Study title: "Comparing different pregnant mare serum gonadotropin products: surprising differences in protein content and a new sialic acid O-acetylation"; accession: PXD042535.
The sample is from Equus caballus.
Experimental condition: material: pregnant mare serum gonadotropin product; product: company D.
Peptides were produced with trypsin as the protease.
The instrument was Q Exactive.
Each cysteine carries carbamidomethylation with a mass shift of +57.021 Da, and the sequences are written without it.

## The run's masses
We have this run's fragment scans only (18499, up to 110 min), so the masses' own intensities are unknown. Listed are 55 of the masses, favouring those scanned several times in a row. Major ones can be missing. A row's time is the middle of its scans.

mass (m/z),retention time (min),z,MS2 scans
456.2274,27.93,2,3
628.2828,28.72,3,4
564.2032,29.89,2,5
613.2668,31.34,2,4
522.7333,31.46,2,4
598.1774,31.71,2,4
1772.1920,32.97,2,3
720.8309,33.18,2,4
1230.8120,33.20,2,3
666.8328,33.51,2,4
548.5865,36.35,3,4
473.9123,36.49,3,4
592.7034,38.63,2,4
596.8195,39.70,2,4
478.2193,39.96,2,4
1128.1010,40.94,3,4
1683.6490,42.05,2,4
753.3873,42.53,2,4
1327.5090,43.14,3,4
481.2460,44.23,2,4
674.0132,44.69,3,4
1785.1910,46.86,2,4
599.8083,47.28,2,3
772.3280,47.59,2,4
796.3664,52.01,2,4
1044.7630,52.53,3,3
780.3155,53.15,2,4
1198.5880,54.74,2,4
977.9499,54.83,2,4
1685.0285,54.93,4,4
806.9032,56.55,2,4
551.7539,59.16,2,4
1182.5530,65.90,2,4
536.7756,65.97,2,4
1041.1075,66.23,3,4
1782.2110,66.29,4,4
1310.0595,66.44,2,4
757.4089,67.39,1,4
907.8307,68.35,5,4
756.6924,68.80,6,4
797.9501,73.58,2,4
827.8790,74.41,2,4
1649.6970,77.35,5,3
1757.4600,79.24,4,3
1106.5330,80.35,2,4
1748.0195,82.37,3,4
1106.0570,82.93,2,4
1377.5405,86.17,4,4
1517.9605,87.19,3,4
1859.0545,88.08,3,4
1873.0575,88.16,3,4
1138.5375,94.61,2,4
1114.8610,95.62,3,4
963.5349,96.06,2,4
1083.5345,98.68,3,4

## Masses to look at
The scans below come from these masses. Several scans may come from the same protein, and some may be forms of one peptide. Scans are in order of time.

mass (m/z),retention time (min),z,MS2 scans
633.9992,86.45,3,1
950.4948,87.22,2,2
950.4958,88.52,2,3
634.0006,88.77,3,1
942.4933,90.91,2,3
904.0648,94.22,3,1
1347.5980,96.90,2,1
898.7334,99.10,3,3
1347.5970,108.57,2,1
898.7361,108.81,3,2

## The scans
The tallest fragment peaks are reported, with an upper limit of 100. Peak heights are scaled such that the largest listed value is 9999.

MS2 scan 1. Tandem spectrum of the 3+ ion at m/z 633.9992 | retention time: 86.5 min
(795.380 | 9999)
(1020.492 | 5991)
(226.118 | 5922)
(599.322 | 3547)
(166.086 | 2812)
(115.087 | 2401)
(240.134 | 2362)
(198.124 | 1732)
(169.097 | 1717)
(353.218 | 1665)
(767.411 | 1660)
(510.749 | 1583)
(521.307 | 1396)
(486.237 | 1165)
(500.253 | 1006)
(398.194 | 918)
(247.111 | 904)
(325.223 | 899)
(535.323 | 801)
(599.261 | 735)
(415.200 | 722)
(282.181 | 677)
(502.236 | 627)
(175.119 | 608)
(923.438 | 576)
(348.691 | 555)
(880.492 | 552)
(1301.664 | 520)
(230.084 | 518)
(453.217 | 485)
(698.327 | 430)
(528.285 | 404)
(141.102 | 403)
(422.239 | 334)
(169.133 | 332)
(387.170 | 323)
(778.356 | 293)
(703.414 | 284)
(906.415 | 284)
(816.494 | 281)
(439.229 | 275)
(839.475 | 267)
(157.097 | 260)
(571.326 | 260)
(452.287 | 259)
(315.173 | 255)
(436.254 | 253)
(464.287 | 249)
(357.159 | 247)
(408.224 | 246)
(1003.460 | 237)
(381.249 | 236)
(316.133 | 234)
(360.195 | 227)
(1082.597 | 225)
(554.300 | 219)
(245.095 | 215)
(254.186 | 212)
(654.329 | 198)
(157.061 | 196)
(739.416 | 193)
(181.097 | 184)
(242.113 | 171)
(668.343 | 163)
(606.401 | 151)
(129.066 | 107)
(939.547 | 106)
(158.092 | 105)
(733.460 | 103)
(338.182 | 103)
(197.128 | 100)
Putative peptide: VM[+15.9949]PAALPAIPQPVCTYR
Certainty: 99%
Protein: Lutropin/choriogonadotropin subunit beta (LHB, P08751)
Fragment matches: 795.380: y6, 1020.492: y8, 226.118: PQ internal, 599.322: b6, 240.134: PAA internal, 198.124: PQ-CO internal, 169.097: PA internal, 353.218: PAAL internal, 767.411: b8, 510.749: y8(2+), 521.307: PAALPA internal, 486.237: b5, 398.194: y6(2+), 247.111: b2, 535.323: b6-CH4SO, 599.261: y4, 415.200: b4, 282.181: ALP internal, 502.236: y8-NH3(2+), 175.119: y1, 923.438: y7, 880.492: b9, 1301.664: y11, 453.217: y7-H2O(2+), 698.327: y5, 141.102: PA-CO internal, 422.239: b5-CH4SO, 169.133: PV-CO internal, 387.170: M[+15.9949]PAA internal, 778.356: y6-NH3, 703.414: b8-CH4SO, 906.415: y7-NH3, 816.494: b9-CH4SO, 439.229: y3, 571.326: a6, 436.254: IPQP internal, 357.159: PVC internal, 1003.460: y8-NH3, 316.133: M[+15.9949]PA internal, 245.095: M[+15.9949]P internal, 739.416: a8, 158.092: y1-NH3, 338.182: y2, 197.128: PV internal

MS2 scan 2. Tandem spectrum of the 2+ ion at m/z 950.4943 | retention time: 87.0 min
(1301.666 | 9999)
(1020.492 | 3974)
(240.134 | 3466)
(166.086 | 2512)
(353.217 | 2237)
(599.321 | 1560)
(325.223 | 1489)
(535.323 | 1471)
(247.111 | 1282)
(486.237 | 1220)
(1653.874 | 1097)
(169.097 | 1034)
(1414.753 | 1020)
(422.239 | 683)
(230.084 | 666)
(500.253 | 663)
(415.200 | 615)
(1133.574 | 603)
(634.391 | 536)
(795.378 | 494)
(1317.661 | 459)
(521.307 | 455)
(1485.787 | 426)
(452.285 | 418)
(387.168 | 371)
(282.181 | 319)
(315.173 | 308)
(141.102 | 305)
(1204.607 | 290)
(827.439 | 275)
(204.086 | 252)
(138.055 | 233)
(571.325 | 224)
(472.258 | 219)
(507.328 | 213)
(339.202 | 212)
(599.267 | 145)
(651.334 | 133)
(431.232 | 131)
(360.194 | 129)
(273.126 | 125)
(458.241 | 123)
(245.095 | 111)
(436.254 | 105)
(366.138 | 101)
Same neutral mass as scan 1, in a different charge state. Recurring here: that scan's b2, b4, b5, b6, y6, y8 and y11.
Putative peptide: VM[+15.9949]PAALPAIPQPVCTYR
Certainty: 99%
Protein: Lutropin/choriogonadotropin subunit beta (LHB, P08751)
Fragment matches: 1301.666: y11, 1020.492: y8, 240.134: PAA internal, 353.217: PAAL internal, 599.321: b6, 535.323: b6-CH4SO, 247.111: b2, 486.237: b5, 1653.874: y15, 169.097: PA internal, 1414.753: y12, 422.239: b5-CH4SO, 415.200: b4, 1133.574: y9, 795.378: y6, 521.307: PAALPA internal, 1485.787: y13, 387.168: M[+15.9949]PAA internal, 282.181: ALP internal, 141.102: PA-CO internal, 1204.607: y10, 827.439: y15(2+), 571.325: a6, 339.202: IPQ internal, 651.334: y11(2+), 458.241: a5, 245.095: M[+15.9949]P internal, 436.254: IPQP internal

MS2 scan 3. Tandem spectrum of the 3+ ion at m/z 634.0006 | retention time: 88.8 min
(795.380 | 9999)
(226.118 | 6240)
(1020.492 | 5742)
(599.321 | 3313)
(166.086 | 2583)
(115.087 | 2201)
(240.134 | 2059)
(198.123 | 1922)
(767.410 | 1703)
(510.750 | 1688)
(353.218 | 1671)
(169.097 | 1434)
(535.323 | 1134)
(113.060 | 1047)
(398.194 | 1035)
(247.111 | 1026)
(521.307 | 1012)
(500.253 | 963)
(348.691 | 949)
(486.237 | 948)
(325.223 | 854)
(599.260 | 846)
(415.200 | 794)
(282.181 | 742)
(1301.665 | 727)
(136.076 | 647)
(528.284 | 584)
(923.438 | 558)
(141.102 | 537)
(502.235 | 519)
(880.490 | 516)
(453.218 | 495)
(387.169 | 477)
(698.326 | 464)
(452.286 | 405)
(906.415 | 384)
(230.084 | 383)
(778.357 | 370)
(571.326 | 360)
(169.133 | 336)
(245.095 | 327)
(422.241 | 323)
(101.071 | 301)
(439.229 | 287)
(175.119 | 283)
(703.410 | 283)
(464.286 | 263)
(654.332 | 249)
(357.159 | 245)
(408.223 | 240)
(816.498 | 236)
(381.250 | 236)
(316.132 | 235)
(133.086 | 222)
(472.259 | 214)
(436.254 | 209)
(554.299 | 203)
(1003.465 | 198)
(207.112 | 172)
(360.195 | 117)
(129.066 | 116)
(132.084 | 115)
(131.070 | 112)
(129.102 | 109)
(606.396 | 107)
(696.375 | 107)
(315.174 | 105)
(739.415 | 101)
Same precursor as scan 1, but 2 min later. Shared peaks include scan 1's y4, y5, y6, y6(2+), y7, y8, y8(2+) and y11.
Putative peptide: VM[+15.9949]PAALPAIPQPVCTYR
Certainty: 99%
Protein: Lutropin/choriogonadotropin subunit beta (LHB, P08751)
Fragment matches: 795.380: y6, 226.118: PQ internal, 1020.492: y8, 599.321: b6, 240.134: PAA internal, 198.123: PQ-CO internal, 767.410: b8, 510.750: y8(2+), 353.218: PAAL internal, 169.097: PA internal, 535.323: b6-CH4SO, 398.194: y6(2+), 247.111: b2, 521.307: PAALPA internal, 486.237: b5, 599.260: y4, 415.200: b4, 282.181: ALP internal, 1301.665: y11, 136.076: immonium Y, 923.438: y7, 141.102: PA-CO internal, 502.235: y8-NH3(2+), 880.490: b9, 453.218: y7-H2O(2+), 387.169: M[+15.9949]PAA internal, 698.326: y5, 906.415: y7-NH3, 778.357: y6-NH3, 571.326: a6, 245.095: M[+15.9949]P internal, 422.241: b5-CH4SO, 101.071: immonium Q, 439.229: y3, 175.119: y1, 703.410: b8-CH4SO, 357.159: PVC internal, 816.498: b9-CH4SO, 316.132: M[+15.9949]PA internal, 436.254: IPQP internal, 1003.465: y8-NH3, 696.375: b7, 739.415: a8

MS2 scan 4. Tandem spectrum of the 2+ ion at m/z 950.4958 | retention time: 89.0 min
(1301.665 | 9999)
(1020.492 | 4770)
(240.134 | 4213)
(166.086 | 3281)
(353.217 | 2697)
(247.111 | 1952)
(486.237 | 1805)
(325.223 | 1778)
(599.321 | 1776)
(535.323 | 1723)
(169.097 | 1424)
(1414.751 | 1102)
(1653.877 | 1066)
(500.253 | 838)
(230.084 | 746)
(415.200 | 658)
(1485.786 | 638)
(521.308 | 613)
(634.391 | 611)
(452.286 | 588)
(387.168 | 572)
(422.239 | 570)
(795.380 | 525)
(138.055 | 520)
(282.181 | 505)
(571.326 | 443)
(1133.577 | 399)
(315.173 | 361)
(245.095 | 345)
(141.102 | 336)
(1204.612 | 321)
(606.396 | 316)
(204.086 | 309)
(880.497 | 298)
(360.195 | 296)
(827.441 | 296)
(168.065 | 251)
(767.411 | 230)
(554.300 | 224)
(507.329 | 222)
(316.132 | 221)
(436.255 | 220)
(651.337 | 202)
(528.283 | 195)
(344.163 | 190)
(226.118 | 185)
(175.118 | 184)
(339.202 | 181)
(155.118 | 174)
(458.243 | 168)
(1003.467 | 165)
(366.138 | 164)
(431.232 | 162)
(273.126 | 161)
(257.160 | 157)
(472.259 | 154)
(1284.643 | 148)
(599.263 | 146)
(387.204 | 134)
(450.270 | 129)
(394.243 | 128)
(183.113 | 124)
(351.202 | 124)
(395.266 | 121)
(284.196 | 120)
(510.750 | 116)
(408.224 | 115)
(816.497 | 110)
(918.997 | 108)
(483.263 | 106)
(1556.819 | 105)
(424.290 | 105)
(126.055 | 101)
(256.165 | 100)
The same neutral mass as scan 1, at another charge, but 3 min later. Recurring here: scan 1's b8, b9, y1, y4, y6, y8, y8(2+) and y11.
Putative peptide: VM[+15.9949]PAALPAIPQPVCTYR
Certainty: 99%
Protein: Lutropin/choriogonadotropin subunit beta (LHB, P08751)
Fragment matches: 1301.665: y11, 1020.492: y8, 240.134: PAA internal, 353.217: PAAL internal, 247.111: b2, 486.237: b5, 599.321: b6, 535.323: b6-CH4SO, 169.097: PA internal, 1414.751: y12, 1653.877: y15, 415.200: b4, 1485.786: y13, 521.308: PAALPA internal, 387.168: M[+15.9949]PAA internal, 422.239: b5-CH4SO, 795.380: y6, 282.181: ALP internal, 571.326: a6, 1133.577: y9, 245.095: M[+15.9949]P internal, 141.102: PA-CO internal, 1204.612: y10, 880.497: b9, 827.441: y15(2+), 767.411: b8, 316.132: M[+15.9949]PA internal, 436.255: IPQP internal, 651.337: y11(2+), 344.163: b3, 226.118: PQ internal, 175.118: y1, 339.202: IPQ internal, 458.243: a5, 1003.467: y8-NH3, 1284.643: y11-NH3, 599.263: y4, 387.204: a4, 450.270: PAALP internal, 183.113: b2-CH4SO, 351.202: b4-CH4SO, 395.266: LPAI internal, 510.750: y8(2+), 816.497: b9-CH4SO, 1556.819: y14, 256.165: AAL internal

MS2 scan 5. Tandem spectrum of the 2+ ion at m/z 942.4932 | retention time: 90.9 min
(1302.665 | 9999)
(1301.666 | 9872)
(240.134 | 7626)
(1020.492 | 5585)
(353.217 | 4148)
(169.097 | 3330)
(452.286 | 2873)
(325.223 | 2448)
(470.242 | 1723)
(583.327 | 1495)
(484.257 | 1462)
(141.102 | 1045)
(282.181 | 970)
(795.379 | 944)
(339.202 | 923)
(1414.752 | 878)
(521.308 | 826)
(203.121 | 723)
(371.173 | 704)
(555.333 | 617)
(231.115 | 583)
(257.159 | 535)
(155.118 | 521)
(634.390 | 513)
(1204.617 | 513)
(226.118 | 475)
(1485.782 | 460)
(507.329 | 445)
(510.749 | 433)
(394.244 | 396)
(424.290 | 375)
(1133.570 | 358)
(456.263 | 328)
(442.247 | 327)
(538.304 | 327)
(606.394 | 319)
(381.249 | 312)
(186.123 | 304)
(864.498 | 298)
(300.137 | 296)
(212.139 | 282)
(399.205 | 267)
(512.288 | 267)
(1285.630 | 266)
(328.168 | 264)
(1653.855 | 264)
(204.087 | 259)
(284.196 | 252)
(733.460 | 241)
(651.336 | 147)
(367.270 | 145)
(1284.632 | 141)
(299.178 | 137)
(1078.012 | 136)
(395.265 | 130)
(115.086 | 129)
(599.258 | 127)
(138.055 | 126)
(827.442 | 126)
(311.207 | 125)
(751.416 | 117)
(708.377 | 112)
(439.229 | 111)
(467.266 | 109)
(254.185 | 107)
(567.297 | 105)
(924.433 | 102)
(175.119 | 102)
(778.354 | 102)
Against scan 2, this peptide measures about 16.00 Da lighter. Recurring here: that scan's y8, y9, y10, y11, y11(2+), y12, y13 and y15(2+). Moved by the same mass: that scan's b2 to 231.115, b4 to 399.205, b5 to 470.242, b6 to 583.327.
Putative peptide: VMPAALPAIPQPVCTYR
Certainty: 99%
Protein: Lutropin/choriogonadotropin subunit beta (LHB, P08751)
Fragment matches: 1302.665: y11 13C, 1301.666: y11, 240.134: PAA internal, 1020.492: y8, 353.217: PAAL internal, 470.242: b5, 583.327: b6, 282.181: ALP internal, 795.379: y6, 339.202: IPQ internal, 1414.752: y12, 521.308: PAALPA internal, 203.121: a2, 371.173: MPAA internal, 555.333: a6, 231.115: b2, 1204.617: y10, 1485.782: y13, 510.749: y8(2+), 1133.570: y9, 442.247: a5, 864.498: b9, 300.137: MPA internal, 399.205: b4, 328.168: b3, 651.336: y11(2+), 1284.632: y11-NH3, 395.265: LPAI internal, 599.258: y4, 827.442: y15(2+), 751.416: b8, 439.229: y3, 567.297: y9(2+), 175.119: y1, 778.354: y6-NH3

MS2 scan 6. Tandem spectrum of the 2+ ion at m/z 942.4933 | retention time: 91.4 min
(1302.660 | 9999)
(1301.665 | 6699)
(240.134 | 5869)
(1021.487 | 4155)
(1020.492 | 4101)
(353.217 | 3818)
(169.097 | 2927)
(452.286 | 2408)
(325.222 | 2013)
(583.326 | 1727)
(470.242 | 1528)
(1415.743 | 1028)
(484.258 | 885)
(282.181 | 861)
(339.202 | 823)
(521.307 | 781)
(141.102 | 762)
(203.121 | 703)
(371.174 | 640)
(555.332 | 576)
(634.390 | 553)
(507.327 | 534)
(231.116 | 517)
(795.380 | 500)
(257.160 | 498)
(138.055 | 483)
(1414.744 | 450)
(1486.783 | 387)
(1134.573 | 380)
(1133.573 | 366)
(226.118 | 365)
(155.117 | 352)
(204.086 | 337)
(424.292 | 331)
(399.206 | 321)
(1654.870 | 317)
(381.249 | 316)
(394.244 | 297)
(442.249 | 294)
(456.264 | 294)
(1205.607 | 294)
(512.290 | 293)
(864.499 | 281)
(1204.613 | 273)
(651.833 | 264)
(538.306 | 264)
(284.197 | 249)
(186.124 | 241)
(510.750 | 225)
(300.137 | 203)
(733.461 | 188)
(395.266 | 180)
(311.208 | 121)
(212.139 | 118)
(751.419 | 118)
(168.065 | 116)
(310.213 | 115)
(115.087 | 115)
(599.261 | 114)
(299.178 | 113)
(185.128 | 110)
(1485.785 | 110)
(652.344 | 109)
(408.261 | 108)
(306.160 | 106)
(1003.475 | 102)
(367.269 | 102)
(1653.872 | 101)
Same precursor as scan 5. The peaks in common include scan 5's y6, y8, y8(2+), y9, y10, y11, y12 and y13.
Putative peptide: VMPAALPAIPQPVCTYR
Certainty: 99%
Protein: Lutropin/choriogonadotropin subunit beta (LHB, P08751)
Fragment matches: 1302.660: y11 13C, 1301.665: y11, 240.134: PAA internal, 1021.487: y8 13C, 1020.492: y8, 353.217: PAAL internal, 583.326: b6, 470.242: b5, 282.181: ALP internal, 339.202: IPQ internal, 521.307: PAALPA internal, 203.121: a2, 371.174: MPAA internal, 555.332: a6, 231.116: b2, 795.380: y6, 1414.744: y12, 1134.573: y9 13C, 1133.573: y9, 399.206: b4, 442.249: a5, 1205.607: y10 13C, 864.499: b9, 1204.613: y10, 510.750: y8(2+), 300.137: MPA internal, 395.266: LPAI internal, 751.419: b8, 599.261: y4, 1485.785: y13, 1653.872: y15

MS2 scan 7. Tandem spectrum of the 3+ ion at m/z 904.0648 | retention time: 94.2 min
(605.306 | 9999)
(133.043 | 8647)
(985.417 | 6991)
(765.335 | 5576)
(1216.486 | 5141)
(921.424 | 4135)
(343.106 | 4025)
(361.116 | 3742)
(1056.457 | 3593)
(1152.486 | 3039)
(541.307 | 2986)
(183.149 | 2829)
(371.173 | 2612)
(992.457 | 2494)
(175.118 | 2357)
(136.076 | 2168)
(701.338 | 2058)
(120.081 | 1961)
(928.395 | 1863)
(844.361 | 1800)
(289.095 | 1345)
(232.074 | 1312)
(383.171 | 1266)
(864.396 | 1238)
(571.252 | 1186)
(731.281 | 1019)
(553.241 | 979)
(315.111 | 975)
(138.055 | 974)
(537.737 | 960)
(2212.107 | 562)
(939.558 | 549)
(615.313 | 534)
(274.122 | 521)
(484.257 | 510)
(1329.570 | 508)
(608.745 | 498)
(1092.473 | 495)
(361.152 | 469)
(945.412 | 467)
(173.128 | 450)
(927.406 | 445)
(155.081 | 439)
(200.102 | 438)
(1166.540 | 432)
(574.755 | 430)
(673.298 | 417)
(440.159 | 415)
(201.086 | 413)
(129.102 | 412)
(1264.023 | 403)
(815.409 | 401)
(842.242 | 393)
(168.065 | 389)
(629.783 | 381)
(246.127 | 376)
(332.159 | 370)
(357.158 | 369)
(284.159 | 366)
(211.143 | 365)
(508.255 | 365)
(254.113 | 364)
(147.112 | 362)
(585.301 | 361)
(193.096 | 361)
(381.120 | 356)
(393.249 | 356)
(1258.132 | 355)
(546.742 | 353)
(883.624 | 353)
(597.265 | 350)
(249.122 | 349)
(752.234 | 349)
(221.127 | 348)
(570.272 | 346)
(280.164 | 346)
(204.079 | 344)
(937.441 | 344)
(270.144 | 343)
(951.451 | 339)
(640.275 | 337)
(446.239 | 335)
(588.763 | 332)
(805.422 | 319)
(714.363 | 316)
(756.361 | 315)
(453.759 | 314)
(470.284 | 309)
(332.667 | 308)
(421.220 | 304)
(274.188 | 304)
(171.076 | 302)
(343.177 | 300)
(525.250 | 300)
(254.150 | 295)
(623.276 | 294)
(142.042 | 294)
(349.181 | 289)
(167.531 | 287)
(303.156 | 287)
Putative peptide: EACPICITFTTSICAGYCPSM[+15.9949]VR
Certainty: 99%
Protein: Lutropin/choriogonadotropin subunit beta (LHB, P08751)
Fragment matches: 605.306: y5, 133.043: immonium C(cam), 985.417: y8, 765.335: y6, 1216.486: y10, 921.424: y8-CH4SO, 343.106: b3-H2O, 361.116: b3, 1056.457: y9, 1152.486: y10-CH4SO, 541.307: y5-CH4SO, 183.149: PI-CO internal, 371.173: CPI internal, 992.457: y9-CH4SO, 175.118: y1, 136.076: immonium Y, 701.338: y6-CH4SO, 120.081: immonium F, 928.395: y7, 844.361: b7, 289.095: CAG internal, 232.074: AC internal, 383.171: y6(2+), 864.396: y7-CH4SO, 571.252: b5, 731.281: b6, 553.241: b5-H2O, 274.122: IC internal, 484.257: PICI internal, 1329.570: y11, 608.745: y10(2+), 1092.473: b9, 361.152: SIC internal, 945.412: b8, 927.406: b8-H2O, 440.159: b4-H2O, 201.086: b2, 246.127: IC-CO internal, 211.143: PI internal, 508.255: y4, 585.301: PICIT internal, 381.120: GYC internal, 249.122: TF internal, 221.127: TF-CO internal, 204.079: AC-CO internal, 421.220: y3, 274.188: y2, 303.156: y5(2+)

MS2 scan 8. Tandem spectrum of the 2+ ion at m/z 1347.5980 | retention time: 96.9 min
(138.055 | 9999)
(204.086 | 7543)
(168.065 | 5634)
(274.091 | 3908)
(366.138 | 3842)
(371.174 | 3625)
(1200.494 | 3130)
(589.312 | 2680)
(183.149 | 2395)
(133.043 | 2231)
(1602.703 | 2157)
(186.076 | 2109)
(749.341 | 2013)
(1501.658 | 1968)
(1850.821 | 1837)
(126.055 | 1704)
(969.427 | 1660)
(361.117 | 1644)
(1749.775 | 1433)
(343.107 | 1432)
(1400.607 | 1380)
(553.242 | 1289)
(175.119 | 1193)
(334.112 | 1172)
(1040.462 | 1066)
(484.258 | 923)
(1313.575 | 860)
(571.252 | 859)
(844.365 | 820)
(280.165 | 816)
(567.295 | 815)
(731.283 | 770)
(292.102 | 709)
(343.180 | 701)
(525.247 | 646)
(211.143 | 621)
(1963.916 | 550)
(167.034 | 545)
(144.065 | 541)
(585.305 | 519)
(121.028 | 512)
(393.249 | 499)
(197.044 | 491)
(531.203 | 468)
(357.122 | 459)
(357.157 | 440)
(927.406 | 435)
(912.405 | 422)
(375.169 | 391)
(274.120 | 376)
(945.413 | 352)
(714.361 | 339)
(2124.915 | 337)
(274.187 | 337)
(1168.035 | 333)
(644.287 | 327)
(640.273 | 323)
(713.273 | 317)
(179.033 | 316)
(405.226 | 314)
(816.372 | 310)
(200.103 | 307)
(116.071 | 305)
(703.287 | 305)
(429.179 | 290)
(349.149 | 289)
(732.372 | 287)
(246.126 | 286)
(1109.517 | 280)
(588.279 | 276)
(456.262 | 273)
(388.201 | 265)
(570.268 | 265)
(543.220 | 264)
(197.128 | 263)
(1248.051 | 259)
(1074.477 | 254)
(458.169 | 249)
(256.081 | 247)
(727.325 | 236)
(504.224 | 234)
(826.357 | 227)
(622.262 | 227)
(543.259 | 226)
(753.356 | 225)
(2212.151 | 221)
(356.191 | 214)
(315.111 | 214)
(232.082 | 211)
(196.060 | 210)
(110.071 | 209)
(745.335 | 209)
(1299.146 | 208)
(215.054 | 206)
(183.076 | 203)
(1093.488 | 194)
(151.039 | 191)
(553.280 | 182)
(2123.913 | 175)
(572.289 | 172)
Relative to scan 7, this peptide measures about 15.99 Da lighter. The peaks in common include that scan's b3, b5, b6, b7, b8, y1 and y2. Shifted by that mass: scan 7's y3 to 405.226, y5 to 589.312, y6 to 749.341, y7 to 912.405, y8 to 969.427.
Putative peptide: EACPICITFTTSICAGYCPSMVR
Certainty: 99%
Protein: Lutropin/choriogonadotropin subunit beta (LHB, P08751)
Fragment matches: 371.174: CPI internal, 1200.494: y10, 589.312: y5, 133.043: immonium C(cam), 1602.703: y14, 749.341: y6, 1501.658: y13, 1850.821: y16, 969.427: y8, 361.117: b3, 1749.775: y15, 343.107: b3-H2O, 1400.607: y12, 553.242: b5-H2O, 175.119: y1, 1040.462: y9, 484.258: PICI internal, 1313.575: y11, 571.252: b5, 844.365: b7, 731.283: b6, 1963.916: y17, 585.305: PICIT internal, 531.203: CPIC internal, 357.157: CIT-H2O internal, 927.406: b8-H2O, 912.405: y7, 375.169: CIT internal, 945.413: b8, 274.187: y2, 713.273: b6-H2O, 405.226: y3, 816.372: a7, 703.287: a6, 732.372: PICITF internal, 388.201: y3-NH3, 1074.477: b9-H2O, 458.169: b4, 826.357: b7-H2O, 543.259: a5, 183.076: b2-H2O, 572.289: y5-NH3

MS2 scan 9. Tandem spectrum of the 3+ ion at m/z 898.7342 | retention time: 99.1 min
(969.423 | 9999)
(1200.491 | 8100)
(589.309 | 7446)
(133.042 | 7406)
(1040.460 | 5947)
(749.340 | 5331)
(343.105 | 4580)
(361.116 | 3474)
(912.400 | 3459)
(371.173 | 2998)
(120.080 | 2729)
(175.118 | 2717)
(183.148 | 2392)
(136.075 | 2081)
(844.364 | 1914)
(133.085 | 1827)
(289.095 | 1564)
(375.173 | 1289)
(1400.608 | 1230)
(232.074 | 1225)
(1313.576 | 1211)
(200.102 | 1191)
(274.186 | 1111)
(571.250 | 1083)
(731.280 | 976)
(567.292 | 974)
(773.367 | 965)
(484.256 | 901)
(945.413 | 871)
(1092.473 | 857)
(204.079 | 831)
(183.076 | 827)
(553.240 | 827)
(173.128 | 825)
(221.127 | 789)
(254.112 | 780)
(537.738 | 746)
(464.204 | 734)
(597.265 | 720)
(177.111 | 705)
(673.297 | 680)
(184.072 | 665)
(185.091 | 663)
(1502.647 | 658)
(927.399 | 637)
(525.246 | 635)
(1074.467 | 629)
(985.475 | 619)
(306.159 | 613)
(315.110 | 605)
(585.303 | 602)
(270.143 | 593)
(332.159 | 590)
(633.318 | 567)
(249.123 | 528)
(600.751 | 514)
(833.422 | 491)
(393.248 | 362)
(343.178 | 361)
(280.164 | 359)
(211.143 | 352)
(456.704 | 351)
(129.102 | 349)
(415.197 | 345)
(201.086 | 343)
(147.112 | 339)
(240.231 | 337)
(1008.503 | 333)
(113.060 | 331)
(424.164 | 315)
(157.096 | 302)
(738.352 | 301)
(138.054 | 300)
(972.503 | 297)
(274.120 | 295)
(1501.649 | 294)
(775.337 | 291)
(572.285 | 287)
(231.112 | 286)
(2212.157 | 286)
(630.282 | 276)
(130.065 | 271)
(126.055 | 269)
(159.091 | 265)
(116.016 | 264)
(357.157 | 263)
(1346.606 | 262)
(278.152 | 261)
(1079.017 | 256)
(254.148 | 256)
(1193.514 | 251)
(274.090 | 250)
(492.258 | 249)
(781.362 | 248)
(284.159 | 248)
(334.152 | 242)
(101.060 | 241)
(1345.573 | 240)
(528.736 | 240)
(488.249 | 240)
Same neutral mass as scan 8, at another charge, but 2 min later. Recurring here: that scan's y6, y7, y8, y9, y10, y11, y12 and y13.
Putative peptide: EACPICITFTTSICAGYCPSMVR
Certainty: 99%
Protein: Lutropin/choriogonadotropin subunit beta (LHB, P08751)
Fragment matches: 969.423: y8, 1200.491: y10, 589.309: y5, 133.042: immonium C(cam), 1040.460: y9, 749.340: y6, 343.105: b3-H2O, 361.116: b3, 912.400: y7, 371.173: CPI internal, 120.080: immonium F, 175.118: y1, 183.148: PI-CO internal, 136.075: immonium Y, 844.364: b7, 289.095: CAG internal, 375.173: y6(2+), 1400.608: y12, 232.074: AC internal, 1313.576: y11, 274.186: y2, 571.250: b5, 731.280: b6, 484.256: PICI internal, 945.413: b8, 1092.473: b9, 204.079: AC-CO internal, 183.076: b2-H2O, 553.240: b5-H2O, 221.127: TF-CO internal, 185.091: PS internal, 927.399: b8-H2O, 1074.467: b9-H2O, 585.303: PICIT internal, 249.123: TF internal, 600.751: y10(2+), 211.143: PI internal, 456.704: y7(2+), 415.197: PSMV internal, 201.086: b2, 157.096: PS-CO internal, 274.120: IC internal, 1501.649: y13, 572.285: y5-NH3, 231.112: TF-H2O internal, 492.258: y4, 488.249: ICIT internal

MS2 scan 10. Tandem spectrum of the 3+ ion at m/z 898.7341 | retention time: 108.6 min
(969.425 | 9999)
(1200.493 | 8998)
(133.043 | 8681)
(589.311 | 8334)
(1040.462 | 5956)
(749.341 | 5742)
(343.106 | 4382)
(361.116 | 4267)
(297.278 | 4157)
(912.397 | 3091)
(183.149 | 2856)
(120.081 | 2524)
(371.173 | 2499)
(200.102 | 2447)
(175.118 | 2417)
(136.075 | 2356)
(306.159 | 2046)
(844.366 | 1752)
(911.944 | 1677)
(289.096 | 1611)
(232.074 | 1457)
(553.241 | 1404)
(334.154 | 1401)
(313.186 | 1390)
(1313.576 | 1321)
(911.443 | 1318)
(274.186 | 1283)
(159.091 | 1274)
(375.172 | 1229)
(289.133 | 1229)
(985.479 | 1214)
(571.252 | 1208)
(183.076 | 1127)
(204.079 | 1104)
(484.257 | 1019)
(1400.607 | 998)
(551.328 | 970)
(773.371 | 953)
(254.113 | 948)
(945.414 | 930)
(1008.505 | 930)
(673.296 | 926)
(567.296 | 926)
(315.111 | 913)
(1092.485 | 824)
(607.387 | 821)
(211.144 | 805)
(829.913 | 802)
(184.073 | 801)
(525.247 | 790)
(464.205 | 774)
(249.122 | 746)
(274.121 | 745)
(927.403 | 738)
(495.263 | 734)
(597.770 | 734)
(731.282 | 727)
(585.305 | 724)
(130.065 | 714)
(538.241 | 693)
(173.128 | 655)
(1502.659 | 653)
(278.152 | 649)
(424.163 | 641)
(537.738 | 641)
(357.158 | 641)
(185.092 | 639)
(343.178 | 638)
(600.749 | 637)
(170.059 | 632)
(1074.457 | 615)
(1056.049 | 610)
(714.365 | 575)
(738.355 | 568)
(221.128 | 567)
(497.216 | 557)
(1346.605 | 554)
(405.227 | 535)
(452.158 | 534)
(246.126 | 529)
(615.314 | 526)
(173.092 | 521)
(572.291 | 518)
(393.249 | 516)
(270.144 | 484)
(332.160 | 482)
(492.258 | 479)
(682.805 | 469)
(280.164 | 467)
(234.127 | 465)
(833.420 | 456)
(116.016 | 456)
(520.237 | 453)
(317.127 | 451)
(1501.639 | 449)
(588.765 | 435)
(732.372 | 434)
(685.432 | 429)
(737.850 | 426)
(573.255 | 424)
Same precursor as scan 9, but 9 min later. Shared peaks include that scan's y6(2+), y7, y8, y9, y10, y10(2+), y11 and y12.
Putative peptide: EACPICITFTTSICAGYCPSMVR
Certainty: 99%
Protein: Lutropin/choriogonadotropin subunit beta (LHB, P08751)
Fragment matches: 969.425: y8, 1200.493: y10, 133.043: immonium C(cam), 589.311: y5, 1040.462: y9, 749.341: y6, 343.106: b3-H2O, 361.116: b3, 912.397: y7, 183.149: PI-CO internal, 120.081: immonium F, 371.173: CPI internal, 175.118: y1, 136.075: immonium Y, 844.366: b7, 289.096: CAG internal, 232.074: AC internal, 553.241: b5-H2O, 1313.576: y11, 274.186: y2, 375.172: y6(2+), 571.252: b5, 183.076: b2-H2O, 204.079: AC-CO internal, 484.257: PICI internal, 1400.607: y12, 945.414: b8, 1092.485: b9, 211.144: PI internal, 249.122: TF internal, 274.121: IC internal, 927.403: b8-H2O, 731.282: b6, 585.305: PICIT internal, 185.092: PS internal, 600.749: y10(2+), 221.128: TF-CO internal, 405.227: y3, 452.158: CAGY internal, 246.126: IC-CO internal, 173.092: a2, 492.258: y4, 732.372: PICITF internal

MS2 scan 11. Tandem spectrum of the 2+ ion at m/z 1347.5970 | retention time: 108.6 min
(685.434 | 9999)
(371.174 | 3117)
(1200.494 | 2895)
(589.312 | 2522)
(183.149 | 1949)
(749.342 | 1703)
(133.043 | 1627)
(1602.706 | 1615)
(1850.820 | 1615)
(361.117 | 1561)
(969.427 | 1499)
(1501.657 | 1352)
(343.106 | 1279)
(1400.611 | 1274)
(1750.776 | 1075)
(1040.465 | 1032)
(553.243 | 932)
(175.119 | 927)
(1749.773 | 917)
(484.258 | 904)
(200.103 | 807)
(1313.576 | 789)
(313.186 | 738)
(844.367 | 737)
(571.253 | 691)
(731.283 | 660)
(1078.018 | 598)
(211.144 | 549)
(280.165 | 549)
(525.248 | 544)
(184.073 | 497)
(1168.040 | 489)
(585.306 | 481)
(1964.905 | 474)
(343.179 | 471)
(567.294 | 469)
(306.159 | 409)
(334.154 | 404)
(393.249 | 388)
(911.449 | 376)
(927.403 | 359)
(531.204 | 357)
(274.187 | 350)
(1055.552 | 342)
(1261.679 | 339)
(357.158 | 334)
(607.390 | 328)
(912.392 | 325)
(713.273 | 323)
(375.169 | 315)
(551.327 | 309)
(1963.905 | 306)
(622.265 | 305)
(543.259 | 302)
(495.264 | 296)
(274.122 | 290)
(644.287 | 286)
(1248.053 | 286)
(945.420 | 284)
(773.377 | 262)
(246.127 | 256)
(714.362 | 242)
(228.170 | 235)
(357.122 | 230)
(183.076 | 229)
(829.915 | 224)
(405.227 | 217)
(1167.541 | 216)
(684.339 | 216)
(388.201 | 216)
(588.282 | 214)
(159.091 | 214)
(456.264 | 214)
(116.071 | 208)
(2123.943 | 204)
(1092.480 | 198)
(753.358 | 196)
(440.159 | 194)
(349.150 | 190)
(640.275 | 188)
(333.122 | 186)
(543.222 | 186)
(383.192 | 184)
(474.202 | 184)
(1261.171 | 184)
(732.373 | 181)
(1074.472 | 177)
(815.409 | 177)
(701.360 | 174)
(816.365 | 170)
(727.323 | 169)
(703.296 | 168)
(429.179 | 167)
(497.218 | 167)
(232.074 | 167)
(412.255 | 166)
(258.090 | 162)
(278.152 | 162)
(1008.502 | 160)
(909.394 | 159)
The same neutral mass as scan 10, at another charge and at about the same time. The peaks in common include that scan's y3, y5, y6, y8, y9, y10, y11 and y12.
Putative peptide: EACPICITFTTSICAGYCPSMVR
Certainty: 99%
Protein: Lutropin/choriogonadotropin subunit beta (LHB, P08751)
Fragment matches: 371.174: CPI internal, 1200.494: y10, 589.312: y5, 183.149: PI-CO internal, 749.342: y6, 133.043: immonium C(cam), 1602.706: y14, 1850.820: y16, 361.117: b3, 969.427: y8, 1501.657: y13, 343.106: b3-H2O, 1400.611: y12, 1750.776: y15 13C, 1040.465: y9, 553.243: b5-H2O, 175.119: y1, 1749.773: y15, 484.258: PICI internal, 1313.576: y11, 844.367: b7, 571.253: b5, 731.283: b6, 211.144: PI internal, 1168.040: y20(2+) 13C, 585.306: PICIT internal, 1964.905: y17 13C, 927.403: b8-H2O, 531.204: CPIC internal, 274.187: y2, 357.158: CIT-H2O internal, 713.273: b6-H2O, 375.169: CIT internal, 1963.905: y17, 543.259: a5, 274.122: IC internal, 945.420: b8, 246.127: IC-CO internal, 183.076: b2-H2O, 405.227: y3, 1167.541: y20(2+), 388.201: y3-NH3, 2123.943: y18, 1092.480: b9, 440.159: b4-H2O, 333.122: a3, 732.373: PICITF internal, 1074.472: b9-H2O, 232.074: AC internal, 258.090: CP internal

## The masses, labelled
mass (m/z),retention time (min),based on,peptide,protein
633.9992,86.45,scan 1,VM[+15.9949]PAALPAIPQPVCTYR,LHB
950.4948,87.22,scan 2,VM[+15.9949]PAALPAIPQPVCTYR,LHB
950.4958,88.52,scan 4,VM[+15.9949]PAALPAIPQPVCTYR,LHB
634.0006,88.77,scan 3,VM[+15.9949]PAALPAIPQPVCTYR,LHB
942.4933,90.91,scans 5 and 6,VMPAALPAIPQPVCTYR,LHB
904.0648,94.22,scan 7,EACPICITFTTSICAGYCPSM[+15.9949]VR,LHB
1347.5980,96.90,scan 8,EACPICITFTTSICAGYCPSMVR,LHB
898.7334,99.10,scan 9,EACPICITFTTSICAGYCPSMVR,LHB
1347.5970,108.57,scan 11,EACPICITFTTSICAGYCPSMVR,LHB
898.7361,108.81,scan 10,EACPICITFTTSICAGYCPSMVR,LHB

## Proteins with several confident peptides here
- Scans 1, 2, 3, 4, 5, 6, 7, 8, 9, 10 and 11: 2 peptides of Lutropin/choriogonadotropin subunit beta (LHB, P08751). These scans cover residues 41-80 of its 169 residues.